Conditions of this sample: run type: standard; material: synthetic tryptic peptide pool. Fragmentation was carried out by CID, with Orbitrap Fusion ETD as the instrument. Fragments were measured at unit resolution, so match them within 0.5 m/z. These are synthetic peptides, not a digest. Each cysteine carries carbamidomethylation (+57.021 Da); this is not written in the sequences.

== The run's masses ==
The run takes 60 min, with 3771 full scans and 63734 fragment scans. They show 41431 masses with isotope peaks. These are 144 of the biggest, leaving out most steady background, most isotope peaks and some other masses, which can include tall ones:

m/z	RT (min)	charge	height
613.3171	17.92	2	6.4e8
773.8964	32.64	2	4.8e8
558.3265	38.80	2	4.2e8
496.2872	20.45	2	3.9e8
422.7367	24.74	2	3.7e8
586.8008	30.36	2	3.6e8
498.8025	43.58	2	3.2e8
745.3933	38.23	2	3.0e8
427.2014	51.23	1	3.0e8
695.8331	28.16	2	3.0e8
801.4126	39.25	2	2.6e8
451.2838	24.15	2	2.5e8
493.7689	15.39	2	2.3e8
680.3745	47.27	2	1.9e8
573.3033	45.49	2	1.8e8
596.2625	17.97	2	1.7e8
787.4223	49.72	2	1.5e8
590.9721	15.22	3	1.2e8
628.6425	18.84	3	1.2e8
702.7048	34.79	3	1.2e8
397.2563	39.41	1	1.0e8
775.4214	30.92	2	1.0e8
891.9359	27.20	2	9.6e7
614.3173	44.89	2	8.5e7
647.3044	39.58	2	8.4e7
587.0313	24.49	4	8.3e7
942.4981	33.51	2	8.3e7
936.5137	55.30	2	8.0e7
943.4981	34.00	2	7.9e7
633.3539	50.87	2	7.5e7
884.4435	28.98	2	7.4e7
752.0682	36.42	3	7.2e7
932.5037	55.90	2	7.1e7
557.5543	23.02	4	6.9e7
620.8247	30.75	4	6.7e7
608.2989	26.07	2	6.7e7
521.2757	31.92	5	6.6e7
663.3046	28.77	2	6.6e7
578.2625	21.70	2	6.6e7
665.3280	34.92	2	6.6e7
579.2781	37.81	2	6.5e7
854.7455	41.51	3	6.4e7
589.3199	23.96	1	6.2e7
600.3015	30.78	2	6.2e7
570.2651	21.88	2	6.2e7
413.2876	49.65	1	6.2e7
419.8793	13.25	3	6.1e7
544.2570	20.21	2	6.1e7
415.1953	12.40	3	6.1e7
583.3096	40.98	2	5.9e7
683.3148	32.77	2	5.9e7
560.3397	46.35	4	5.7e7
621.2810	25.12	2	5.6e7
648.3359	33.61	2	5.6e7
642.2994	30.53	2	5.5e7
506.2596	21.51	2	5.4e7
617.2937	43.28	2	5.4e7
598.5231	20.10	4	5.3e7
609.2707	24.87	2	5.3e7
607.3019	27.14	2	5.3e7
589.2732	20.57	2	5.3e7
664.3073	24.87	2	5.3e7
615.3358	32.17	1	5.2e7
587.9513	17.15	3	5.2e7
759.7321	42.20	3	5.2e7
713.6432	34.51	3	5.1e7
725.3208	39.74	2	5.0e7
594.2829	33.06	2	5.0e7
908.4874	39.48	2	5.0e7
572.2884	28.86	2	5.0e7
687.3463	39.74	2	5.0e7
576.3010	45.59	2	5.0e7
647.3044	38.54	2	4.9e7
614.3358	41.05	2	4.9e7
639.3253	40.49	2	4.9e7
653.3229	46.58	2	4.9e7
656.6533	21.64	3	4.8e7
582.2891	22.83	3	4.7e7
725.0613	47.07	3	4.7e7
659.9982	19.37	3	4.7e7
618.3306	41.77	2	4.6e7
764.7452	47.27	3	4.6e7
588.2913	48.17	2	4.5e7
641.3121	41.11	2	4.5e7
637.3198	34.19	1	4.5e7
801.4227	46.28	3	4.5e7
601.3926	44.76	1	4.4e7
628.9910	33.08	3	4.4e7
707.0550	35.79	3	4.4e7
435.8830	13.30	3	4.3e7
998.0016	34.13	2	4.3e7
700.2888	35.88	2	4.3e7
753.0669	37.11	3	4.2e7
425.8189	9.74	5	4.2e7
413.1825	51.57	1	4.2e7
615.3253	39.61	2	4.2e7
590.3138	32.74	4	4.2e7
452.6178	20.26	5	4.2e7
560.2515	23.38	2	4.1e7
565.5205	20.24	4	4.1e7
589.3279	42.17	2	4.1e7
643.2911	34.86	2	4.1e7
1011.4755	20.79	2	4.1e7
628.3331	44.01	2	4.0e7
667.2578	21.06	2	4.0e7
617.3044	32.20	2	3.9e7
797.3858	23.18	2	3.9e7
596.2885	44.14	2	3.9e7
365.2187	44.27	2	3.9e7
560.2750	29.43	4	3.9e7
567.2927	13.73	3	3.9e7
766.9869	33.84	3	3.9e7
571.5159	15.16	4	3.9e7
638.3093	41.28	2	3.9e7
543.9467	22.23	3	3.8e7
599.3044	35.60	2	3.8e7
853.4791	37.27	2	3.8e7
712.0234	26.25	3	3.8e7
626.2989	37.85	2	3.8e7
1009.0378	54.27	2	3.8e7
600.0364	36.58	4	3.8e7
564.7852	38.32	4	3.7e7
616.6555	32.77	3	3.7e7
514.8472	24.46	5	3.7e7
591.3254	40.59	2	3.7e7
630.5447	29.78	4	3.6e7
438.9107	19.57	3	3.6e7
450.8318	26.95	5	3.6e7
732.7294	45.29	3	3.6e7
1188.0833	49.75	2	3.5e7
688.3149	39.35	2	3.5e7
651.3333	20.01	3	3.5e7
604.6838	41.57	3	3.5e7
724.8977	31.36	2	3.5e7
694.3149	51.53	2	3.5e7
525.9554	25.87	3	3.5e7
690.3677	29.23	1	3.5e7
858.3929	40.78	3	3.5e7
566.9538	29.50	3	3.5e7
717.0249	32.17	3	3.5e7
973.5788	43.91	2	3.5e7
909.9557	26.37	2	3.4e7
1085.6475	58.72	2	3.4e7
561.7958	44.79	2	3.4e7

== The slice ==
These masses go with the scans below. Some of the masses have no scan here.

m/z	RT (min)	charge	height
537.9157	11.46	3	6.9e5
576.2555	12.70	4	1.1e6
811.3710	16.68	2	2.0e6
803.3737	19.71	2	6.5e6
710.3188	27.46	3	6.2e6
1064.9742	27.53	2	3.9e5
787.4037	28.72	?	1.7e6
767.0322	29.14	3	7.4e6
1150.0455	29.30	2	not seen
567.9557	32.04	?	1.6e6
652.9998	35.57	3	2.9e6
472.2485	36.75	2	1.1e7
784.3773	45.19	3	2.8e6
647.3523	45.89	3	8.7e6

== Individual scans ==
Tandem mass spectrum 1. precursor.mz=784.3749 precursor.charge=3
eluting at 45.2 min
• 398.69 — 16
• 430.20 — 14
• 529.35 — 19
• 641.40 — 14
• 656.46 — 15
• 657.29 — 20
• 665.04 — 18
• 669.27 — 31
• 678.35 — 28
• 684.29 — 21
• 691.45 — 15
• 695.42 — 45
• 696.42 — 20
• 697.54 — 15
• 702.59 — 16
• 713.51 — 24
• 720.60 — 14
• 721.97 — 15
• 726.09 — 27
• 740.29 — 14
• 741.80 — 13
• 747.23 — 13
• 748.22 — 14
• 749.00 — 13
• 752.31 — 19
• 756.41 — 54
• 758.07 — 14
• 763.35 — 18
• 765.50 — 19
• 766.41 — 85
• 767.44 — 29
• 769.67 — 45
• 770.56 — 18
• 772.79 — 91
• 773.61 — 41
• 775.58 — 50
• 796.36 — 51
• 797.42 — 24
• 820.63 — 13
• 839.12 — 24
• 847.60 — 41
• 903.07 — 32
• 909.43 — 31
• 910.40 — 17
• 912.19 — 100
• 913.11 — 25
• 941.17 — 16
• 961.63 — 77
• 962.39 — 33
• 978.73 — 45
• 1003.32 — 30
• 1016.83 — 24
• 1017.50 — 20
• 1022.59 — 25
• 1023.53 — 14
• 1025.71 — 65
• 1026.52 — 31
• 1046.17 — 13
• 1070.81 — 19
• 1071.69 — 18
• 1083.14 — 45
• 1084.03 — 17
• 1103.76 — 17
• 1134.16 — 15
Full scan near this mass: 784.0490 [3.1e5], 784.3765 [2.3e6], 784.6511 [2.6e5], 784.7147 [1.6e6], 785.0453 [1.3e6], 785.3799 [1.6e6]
Likeliest peptide: WDQVEQDLADELITPQGHEK 99%
Peak labels: 430.20 = b3, 529.35 = b4, 656.46 = b11-H2O²⁺, 669.27 = y12²⁺, 684.29 = y18³⁺, 695.42 = y6, 696.42 = y6 M+1, 721.97 = b12²⁺, 726.09 = y13²⁺, 796.36 = y7, 797.42 = y7 M+1, 847.60 = y15²⁺, 909.43 = y8, 910.40 = y8 M+1, 912.19 = y16²⁺, 961.63 = y17²⁺, 1022.59 = y9, 1023.53 = y9 M+1, 1025.71 = y18²⁺, 1083.14 = y19²⁺

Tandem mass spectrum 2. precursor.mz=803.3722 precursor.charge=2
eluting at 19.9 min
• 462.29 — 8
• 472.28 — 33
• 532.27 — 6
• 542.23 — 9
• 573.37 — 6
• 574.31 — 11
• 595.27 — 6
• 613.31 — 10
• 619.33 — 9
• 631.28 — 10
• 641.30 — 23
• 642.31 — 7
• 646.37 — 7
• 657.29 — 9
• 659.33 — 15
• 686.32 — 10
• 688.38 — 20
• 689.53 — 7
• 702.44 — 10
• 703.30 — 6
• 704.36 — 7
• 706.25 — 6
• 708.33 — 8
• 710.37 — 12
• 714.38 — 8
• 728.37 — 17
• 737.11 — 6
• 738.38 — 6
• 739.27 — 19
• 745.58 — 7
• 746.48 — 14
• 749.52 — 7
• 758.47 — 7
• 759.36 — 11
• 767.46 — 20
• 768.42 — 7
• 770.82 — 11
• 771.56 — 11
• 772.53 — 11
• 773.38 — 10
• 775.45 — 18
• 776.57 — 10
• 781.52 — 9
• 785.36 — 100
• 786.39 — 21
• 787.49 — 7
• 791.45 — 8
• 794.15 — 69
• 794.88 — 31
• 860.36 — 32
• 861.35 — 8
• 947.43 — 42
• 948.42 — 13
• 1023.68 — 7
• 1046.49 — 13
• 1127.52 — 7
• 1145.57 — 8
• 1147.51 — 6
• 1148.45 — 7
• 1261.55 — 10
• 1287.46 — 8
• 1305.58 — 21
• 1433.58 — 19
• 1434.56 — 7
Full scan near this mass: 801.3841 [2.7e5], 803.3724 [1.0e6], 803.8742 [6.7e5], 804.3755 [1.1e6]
Likeliest peptide: MAAAGGTVSGPSSACKPG 99%
Peak labels: 542.23 = b7-H2O, 574.31 = y12²⁺, 619.33 = y6, 631.28 = a8 or y14²⁺, 641.30 = b8-H2O, 659.33 = b8, 688.38 = y7-H2O, 689.53 = y7-H2O M+1, 702.44 = y16²⁺, 706.25 = y7, 728.37 = b9-H2O, 746.48 = b9, 785.36 = b10-H2O or y8-H2O, 794.15 = p-H2O²⁺, 860.36 = y9, 861.35 = y9 M+1, 947.43 = y10, 948.42 = y10 M+1, 1046.49 = y11, 1127.52 = b14-H2O, 1145.57 = b14, 1147.51 = y12, 1261.55 = y14, 1287.46 = b15-H2O, 1305.58 = b15, 1433.58 = b16, 1434.56 = b16 M+1

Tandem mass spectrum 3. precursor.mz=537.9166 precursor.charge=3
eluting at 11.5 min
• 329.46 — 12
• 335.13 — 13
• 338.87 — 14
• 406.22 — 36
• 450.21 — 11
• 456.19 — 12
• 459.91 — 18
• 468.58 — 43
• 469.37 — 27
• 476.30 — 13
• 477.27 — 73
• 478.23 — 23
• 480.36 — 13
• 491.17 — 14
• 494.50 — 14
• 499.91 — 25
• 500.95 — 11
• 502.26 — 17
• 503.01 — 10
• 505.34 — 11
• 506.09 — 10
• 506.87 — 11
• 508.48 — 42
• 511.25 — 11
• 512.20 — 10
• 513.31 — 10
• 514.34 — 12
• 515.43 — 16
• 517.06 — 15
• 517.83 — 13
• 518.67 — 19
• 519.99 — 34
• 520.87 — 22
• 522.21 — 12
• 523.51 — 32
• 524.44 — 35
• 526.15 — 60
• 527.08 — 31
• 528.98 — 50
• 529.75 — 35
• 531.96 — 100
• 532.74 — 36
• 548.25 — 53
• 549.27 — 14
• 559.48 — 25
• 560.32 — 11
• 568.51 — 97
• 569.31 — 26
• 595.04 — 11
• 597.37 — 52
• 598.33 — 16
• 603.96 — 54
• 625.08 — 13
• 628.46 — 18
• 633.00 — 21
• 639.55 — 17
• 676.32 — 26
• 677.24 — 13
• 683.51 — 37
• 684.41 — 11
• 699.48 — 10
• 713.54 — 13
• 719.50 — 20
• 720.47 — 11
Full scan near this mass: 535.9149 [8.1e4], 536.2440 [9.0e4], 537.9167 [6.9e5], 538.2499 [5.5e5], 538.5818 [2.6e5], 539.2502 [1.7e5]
Likeliest peptide: TAHASEPGGQQAAACR 99%
Peak labels: 335.13 = y2, 406.22 = y3, 450.21 = b5-H2O, 459.91 = y9²⁺ or b10-H2O²⁺, 477.27 = y4, 478.23 = y4 M+1, 508.48 = y10²⁺, 531.96 = p-H2O³⁺, 548.25 = y5, 549.27 = y5 M+1, 568.51 = b12²⁺, 597.37 = b6, 598.33 = b6 M+1, 603.96 = b13²⁺, 639.55 = b14²⁺, 676.32 = y6, 677.24 = y6 M+1, 719.50 = b15²⁺

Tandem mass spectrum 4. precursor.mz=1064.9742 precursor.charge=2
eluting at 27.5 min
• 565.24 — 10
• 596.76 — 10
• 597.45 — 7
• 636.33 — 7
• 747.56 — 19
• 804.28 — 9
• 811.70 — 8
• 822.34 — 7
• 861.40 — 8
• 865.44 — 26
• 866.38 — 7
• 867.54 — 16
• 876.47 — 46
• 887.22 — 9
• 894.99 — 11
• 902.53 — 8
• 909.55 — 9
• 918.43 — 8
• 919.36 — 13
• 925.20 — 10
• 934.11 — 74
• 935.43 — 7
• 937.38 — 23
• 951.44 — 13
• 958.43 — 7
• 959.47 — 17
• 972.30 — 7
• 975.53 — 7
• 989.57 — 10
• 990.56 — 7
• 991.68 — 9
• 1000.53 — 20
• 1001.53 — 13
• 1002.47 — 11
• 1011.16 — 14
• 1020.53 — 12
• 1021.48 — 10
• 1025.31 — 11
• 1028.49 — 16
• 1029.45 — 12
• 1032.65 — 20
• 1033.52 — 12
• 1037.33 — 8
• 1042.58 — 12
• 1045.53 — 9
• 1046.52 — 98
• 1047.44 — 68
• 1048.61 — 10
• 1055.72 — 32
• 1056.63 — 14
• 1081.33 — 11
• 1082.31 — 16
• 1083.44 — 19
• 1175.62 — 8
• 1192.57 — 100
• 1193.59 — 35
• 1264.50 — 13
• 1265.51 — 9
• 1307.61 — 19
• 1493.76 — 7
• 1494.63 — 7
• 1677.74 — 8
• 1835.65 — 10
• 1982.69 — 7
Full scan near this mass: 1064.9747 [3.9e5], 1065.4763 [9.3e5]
Likeliest peptide: FDDEESVDGNRPSSAASAFK 99%
Peak labels: 596.76 = y12²⁺, 636.33 = b5, 747.56 = y15²⁺, 804.28 = b7-H2O, 822.34 = b7, 865.44 = y9, 866.38 = y9 M+1, 867.54 = y17-H2O²⁺, 876.47 = y17²⁺, 918.43 = b18²⁺, 919.36 = b8-H2O, 934.11 = y18²⁺, 937.38 = b8, 991.68 = y19²⁺, 1055.72 = p-H2O²⁺, 1175.62 = y12-NH3, 1192.57 = y12, 1193.59 = y12 M+1, 1264.50 = b11, 1265.51 = b11 M+1, 1307.61 = y13, 1493.76 = y15, 1494.63 = y15 M+1, 1677.74 = b16, 1835.65 = b18, 1982.69 = b19

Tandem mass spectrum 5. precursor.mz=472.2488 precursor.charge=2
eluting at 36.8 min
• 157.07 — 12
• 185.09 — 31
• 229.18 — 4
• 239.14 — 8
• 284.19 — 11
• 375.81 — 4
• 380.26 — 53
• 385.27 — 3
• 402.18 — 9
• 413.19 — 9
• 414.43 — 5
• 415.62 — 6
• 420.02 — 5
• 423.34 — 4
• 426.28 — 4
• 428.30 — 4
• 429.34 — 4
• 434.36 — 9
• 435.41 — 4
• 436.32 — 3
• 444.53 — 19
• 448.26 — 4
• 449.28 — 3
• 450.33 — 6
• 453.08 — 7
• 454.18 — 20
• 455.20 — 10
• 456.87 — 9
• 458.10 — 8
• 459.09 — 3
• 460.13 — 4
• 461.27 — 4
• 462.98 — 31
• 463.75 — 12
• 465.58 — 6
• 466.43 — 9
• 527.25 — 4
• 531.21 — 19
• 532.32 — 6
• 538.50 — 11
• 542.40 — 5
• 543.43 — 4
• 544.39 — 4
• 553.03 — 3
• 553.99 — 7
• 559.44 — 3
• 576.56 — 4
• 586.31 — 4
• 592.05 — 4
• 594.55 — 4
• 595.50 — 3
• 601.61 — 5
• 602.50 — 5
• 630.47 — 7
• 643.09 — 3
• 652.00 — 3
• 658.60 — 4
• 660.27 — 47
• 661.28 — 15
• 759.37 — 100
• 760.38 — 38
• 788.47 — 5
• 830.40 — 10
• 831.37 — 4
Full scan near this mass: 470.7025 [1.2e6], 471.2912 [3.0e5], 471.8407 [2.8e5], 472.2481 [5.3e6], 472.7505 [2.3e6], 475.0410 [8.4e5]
Likeliest peptide: LAVEEFVH 99%
Peak labels: 157.07 = a2, 185.09 = b2, 284.19 = b3, 380.26 = y6²⁺, 402.18 = y3, 413.19 = b4, 462.98 = p-H2O²⁺, 531.21 = y4, 532.32 = y4 M+1, 542.40 = b5, 660.27 = y5, 661.28 = y5 M+1, 759.37 = y6, 760.38 = y6 M+1, 788.47 = b7, 830.40 = y7, 831.37 = y7 M+1

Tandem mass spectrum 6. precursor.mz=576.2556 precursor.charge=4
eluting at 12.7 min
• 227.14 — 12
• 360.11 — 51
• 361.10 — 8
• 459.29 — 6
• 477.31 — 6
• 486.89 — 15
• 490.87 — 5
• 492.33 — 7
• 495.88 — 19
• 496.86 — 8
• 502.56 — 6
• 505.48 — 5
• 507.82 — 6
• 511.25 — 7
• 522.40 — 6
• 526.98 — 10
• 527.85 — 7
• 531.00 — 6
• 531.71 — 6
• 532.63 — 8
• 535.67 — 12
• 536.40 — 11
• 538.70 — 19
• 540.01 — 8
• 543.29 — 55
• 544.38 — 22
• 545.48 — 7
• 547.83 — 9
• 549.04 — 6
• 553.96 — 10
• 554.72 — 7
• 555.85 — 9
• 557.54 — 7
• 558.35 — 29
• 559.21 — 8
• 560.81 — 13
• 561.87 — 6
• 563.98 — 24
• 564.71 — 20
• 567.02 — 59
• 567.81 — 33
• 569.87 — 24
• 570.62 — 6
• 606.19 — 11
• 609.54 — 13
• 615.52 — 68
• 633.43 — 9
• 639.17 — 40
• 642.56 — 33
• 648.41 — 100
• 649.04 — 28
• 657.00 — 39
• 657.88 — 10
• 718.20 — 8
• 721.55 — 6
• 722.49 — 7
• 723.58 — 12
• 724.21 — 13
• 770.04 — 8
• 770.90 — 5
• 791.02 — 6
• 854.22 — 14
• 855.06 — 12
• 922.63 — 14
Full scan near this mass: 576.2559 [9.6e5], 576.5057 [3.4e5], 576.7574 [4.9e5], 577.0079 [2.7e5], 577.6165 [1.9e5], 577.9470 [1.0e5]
Likeliest peptide: HSNQKPSETSTDEHQHVPED 99%
Peak labels: 360.11 = y3, 361.10 = y3 M+1, 459.29 = y4, 495.88 = y8²⁺, 505.48 = b9²⁺, 569.87 = b15³⁺ or y15³⁺, 615.52 = b16³⁺, 657.00 = b12²⁺, 721.55 = b13²⁺, 724.21 = y6, 854.22 = b15²⁺ or y15²⁺, 922.63 = b16²⁺

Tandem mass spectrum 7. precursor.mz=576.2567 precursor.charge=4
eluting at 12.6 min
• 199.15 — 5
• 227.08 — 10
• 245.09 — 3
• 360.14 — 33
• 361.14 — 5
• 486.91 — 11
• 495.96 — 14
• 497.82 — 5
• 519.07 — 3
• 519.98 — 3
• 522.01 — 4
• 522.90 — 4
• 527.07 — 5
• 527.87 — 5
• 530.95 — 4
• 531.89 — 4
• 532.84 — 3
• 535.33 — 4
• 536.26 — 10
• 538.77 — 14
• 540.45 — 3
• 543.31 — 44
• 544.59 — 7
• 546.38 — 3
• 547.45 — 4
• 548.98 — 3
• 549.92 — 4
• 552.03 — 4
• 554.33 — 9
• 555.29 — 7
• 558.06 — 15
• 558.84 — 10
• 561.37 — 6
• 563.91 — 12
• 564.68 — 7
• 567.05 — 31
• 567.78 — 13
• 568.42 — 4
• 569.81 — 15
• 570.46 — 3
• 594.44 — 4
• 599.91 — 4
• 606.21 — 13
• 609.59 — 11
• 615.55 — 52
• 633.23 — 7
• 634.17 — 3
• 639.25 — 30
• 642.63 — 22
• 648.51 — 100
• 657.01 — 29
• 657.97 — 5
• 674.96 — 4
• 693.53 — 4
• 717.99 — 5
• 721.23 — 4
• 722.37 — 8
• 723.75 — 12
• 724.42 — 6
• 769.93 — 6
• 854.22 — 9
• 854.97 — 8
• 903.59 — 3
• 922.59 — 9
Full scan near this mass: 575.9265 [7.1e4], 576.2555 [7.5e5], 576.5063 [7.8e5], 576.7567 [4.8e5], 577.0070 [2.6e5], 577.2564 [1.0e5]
Same precursor as scan 6 and at about the same time. Recurring here: that scan's b12²⁺, b16²⁺, b16³⁺, y3, y6 and y8²⁺.
Likeliest peptide: HSNQKPSETSTDEHQHVPED 99%
Peak labels: 245.09 = y2-H2O, 360.14 = y3, 361.14 = y3 M+1, 495.96 = y8²⁺, 548.98 = b10²⁺, 615.55 = b16³⁺, 657.01 = b12²⁺, 723.75 = b19³⁺, 724.42 = y6, 854.22 = b15²⁺ or y15²⁺, 922.59 = b16²⁺

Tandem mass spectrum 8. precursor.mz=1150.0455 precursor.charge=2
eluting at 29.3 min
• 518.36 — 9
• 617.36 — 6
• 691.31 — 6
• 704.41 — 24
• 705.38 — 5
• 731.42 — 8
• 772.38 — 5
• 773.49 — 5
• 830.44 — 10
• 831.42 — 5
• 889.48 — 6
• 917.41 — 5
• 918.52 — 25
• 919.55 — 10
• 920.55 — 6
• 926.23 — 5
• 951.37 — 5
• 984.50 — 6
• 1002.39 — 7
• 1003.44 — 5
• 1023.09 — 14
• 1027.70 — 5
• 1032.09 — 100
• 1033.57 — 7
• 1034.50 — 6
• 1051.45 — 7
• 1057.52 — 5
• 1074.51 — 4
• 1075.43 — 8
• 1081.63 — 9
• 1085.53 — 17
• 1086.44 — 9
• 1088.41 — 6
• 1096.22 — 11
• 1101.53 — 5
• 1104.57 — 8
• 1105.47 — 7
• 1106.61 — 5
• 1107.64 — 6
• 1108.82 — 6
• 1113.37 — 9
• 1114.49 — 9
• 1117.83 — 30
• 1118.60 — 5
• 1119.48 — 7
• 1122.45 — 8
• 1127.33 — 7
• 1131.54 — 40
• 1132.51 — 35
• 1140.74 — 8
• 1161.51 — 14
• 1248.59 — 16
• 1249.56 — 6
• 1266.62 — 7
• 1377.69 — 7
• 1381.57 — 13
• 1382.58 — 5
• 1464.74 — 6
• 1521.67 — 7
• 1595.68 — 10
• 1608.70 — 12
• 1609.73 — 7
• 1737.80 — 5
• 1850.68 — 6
Likeliest peptide: HVPDLESGSESGADTISVNQTR 99%
Peak labels: 518.36 = y4, 617.36 = y5, 691.31 = b6, 704.41 = y6, 705.38 = y6 M+1, 918.52 = y8, 919.55 = y8 M+1, 1023.09 = y20-H2O²⁺, 1032.09 = y20²⁺, 1051.45 = b10, 1081.63 = y21²⁺, 1104.57 = y10, 1105.47 = y10 M+1, 1161.51 = y11, 1248.59 = y12, 1266.62 = b13, 1377.69 = y13, 1381.57 = b14, 1382.58 = b14 M+1, 1521.67 = y15, 1595.68 = b16, 1608.70 = y16, 1609.73 = y16 M+1, 1737.80 = y17

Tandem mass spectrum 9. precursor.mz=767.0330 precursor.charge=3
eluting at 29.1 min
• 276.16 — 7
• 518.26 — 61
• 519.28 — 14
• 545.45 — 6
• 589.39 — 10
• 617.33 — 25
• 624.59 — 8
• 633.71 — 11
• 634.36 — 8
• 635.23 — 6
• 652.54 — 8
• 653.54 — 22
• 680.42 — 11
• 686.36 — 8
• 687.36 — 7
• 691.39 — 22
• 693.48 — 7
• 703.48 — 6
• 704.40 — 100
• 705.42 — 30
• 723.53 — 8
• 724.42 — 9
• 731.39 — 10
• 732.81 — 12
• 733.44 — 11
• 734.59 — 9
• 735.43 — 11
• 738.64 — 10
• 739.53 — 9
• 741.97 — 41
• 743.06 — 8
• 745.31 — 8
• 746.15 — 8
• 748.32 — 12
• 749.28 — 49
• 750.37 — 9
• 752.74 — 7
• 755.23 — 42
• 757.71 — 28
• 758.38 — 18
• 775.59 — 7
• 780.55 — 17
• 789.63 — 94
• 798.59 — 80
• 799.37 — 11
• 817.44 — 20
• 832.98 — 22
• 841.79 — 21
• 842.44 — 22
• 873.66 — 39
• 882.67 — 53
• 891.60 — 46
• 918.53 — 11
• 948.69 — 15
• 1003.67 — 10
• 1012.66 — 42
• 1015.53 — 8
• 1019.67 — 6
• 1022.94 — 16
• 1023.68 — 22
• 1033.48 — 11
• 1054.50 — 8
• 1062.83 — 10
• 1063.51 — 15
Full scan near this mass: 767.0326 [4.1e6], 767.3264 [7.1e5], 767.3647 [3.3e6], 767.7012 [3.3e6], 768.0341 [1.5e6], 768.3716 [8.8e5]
The same neutral mass as scan 8, at another charge and at about the same time. The peaks in common include that scan's y4, y5, y6 and y8.
Likeliest peptide: HVPDLESGSESGADTISVNQTR 99%
Peak labels: 276.16 = y2, 518.26 = y4, 519.28 = y4 M+1, 589.39 = b12-H2O²⁺, 617.33 = y5, 633.71 = b13²⁺, 686.36 = y6-H2O, 691.39 = b6 or b14²⁺, 704.40 = y6, 705.42 = y6 M+1, 732.81 = y14²⁺ or b15-H2O²⁺, 741.97 = b15²⁺, 798.59 = b16²⁺, 817.44 = y7, 832.98 = b17-H2O²⁺, 841.79 = b17²⁺, 891.60 = b18²⁺, 918.53 = y8, 948.69 = b19²⁺, 1003.67 = b20-H2O²⁺, 1012.66 = b20²⁺, 1015.53 = y9-H2O, 1033.48 = y9

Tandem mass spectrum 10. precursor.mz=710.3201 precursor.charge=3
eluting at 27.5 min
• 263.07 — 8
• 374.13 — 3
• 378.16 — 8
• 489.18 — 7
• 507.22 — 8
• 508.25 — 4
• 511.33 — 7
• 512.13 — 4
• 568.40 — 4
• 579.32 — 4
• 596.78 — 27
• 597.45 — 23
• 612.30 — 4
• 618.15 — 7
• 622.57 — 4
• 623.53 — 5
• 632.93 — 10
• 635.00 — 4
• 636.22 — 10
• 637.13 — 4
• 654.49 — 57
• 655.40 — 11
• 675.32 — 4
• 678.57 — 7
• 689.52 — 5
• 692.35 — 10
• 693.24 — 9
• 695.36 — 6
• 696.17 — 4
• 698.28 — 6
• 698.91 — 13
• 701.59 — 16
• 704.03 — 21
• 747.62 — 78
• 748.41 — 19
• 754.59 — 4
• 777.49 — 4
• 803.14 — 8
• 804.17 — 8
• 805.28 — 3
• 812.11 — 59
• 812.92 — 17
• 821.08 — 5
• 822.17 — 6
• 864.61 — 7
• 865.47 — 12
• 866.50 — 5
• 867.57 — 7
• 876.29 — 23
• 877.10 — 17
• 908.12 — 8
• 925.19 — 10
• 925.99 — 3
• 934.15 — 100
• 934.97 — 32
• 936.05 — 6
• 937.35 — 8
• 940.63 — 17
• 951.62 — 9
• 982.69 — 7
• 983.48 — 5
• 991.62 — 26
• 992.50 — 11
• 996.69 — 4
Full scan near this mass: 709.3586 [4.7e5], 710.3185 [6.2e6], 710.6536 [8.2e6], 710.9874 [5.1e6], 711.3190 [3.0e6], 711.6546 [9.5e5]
The same neutral mass as scan 4, at another charge and at about the same time. The peaks in common include scan 4's b7, b8, y9, y12²⁺, y15²⁺, y17²⁺, y18²⁺ and y19²⁺.
Likeliest peptide: FDDEESVDGNRPSSAASAFK 99%
Peak labels: 263.07 = b2, 378.16 = b3, 489.18 = b4-H2O, 507.22 = b4, 508.25 = b4 M+1, 511.33 = y10²⁺, 568.40 = y11²⁺, 596.78 = y12²⁺, 632.93 = b11²⁺, 636.22 = b5, 637.13 = b5 M+1, 654.49 = y13²⁺, 704.03 = y14²⁺, 747.62 = y15²⁺, 812.11 = y16²⁺, 822.17 = b7, 865.47 = y9, 866.50 = y9 M+1, 876.29 = y17²⁺, 934.15 = y18²⁺, 937.35 = b8, 991.62 = y19²⁺

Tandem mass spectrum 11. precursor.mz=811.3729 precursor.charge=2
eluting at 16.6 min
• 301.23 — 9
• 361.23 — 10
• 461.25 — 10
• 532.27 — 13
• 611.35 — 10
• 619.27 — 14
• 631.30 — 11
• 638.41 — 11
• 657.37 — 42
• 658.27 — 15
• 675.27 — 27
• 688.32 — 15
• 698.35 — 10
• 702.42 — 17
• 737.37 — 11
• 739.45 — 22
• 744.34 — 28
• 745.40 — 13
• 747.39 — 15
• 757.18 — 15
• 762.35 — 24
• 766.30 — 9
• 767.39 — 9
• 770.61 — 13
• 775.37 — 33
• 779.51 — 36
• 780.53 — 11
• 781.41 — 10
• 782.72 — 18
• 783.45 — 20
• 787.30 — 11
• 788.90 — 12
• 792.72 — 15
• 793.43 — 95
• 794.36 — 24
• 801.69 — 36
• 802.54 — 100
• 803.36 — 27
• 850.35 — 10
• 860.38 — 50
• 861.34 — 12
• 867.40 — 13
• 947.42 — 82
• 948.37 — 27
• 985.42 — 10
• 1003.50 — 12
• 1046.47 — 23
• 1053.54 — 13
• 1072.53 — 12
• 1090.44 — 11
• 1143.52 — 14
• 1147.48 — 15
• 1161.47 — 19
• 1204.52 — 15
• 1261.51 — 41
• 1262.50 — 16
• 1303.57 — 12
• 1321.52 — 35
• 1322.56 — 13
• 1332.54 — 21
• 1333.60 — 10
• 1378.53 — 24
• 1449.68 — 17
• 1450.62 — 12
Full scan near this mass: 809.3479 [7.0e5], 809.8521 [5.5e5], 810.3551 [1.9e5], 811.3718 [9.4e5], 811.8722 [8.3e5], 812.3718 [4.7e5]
Against scan 2, this peptide measures about 16.00 Da heavier. The peaks in common include that scan's y6, y9, y10, y11, y12, y14 and y16²⁺. Shifted by that mass: scan 2's b8 to 675.27, b9 to 762.35, b14 to 1161.47, b15 to 1321.52, b16 to 1449.68.
Likeliest peptide: M(ox)AAAGGTVSGPSSACKPG 99%
Peak labels: 301.23 = y3, 361.23 = b4, 461.25 = y4, 532.27 = y5, 619.27 = y6, 631.30 = y14²⁺, 657.37 = b8-H2O, 658.27 = b8-H2O M+1, 675.27 = b8, 688.32 = y7-H2O, 702.42 = y16²⁺, 744.34 = b9-H2O, 745.40 = b9-H2O M+1, 762.35 = b9, 802.54 = p-H2O²⁺, 803.36 = y8, 860.38 = y9, 861.34 = y9 M+1, 947.42 = y10, 948.37 = y10 M+1, 985.42 = b12-H2O, 1003.50 = b12, 1046.47 = y11, 1072.53 = b13-H2O, 1090.44 = b13, 1143.52 = b14-H2O, 1147.48 = y12, 1161.47 = b14, 1204.52 = y13, 1261.51 = y14, 1262.50 = y14 M+1, 1303.57 = b15-H2O, 1321.52 = b15, 1322.56 = b15 M+1, 1332.54 = y15, 1333.60 = y15 M+1, 1449.68 = b16, 1450.62 = b16 M+1

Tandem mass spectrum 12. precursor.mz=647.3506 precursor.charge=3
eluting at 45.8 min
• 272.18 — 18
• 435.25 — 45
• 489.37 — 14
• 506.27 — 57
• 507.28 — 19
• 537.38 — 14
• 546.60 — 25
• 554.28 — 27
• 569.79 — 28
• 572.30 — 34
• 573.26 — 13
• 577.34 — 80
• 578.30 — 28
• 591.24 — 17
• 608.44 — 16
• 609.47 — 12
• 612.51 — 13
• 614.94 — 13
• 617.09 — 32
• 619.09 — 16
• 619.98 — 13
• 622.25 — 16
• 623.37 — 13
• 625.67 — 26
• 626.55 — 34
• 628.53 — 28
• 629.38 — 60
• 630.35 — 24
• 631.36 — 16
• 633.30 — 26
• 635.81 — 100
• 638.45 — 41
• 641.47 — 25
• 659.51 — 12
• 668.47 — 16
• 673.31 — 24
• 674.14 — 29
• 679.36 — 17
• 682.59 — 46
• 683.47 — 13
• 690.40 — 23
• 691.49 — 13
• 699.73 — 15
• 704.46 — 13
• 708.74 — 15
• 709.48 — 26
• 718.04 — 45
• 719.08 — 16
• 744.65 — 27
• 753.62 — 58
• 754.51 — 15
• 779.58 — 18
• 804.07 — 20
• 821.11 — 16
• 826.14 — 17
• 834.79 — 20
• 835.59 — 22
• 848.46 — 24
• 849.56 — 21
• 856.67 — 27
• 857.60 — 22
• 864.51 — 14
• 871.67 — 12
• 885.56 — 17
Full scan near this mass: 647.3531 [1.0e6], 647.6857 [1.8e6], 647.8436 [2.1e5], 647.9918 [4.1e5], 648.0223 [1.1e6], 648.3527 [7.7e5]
Likeliest peptide: PFHLLAGLQDGTLAAYPR 99%
Peak labels: 272.18 = y2, 435.25 = y3, 506.27 = y4, 507.28 = y4 M+1, 546.60 = y10²⁺ or b10²⁺, 577.34 = y5, 578.30 = y5 M+1, 608.44 = b5, 641.47 = p-H2O³⁺, 679.36 = b6, 682.59 = b13²⁺, 690.40 = y6, 691.49 = y6 M+1, 718.04 = b14²⁺, 753.62 = b15²⁺, 848.46 = y8 or y16²⁺

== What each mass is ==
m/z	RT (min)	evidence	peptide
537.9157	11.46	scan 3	TAHASEPGGQQAAACR
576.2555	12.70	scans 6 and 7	HSNQKPSETSTDEHQHVPED
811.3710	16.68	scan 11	M(ox)AAAGGTVSGPSSACKPG
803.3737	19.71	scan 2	MAAAGGTVSGPSSACKPG
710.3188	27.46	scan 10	FDDEESVDGNRPSSAASAFK
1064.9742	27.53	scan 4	FDDEESVDGNRPSSAASAFK
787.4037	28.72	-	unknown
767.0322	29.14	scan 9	HVPDLESGSESGADTISVNQTR
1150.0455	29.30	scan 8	HVPDLESGSESGADTISVNQTR
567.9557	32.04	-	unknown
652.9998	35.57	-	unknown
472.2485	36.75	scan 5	LAVEEFVH
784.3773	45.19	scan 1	WDQVEQDLADELITPQGHEK
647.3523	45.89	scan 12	PFHLLAGLQDGTLAAYPR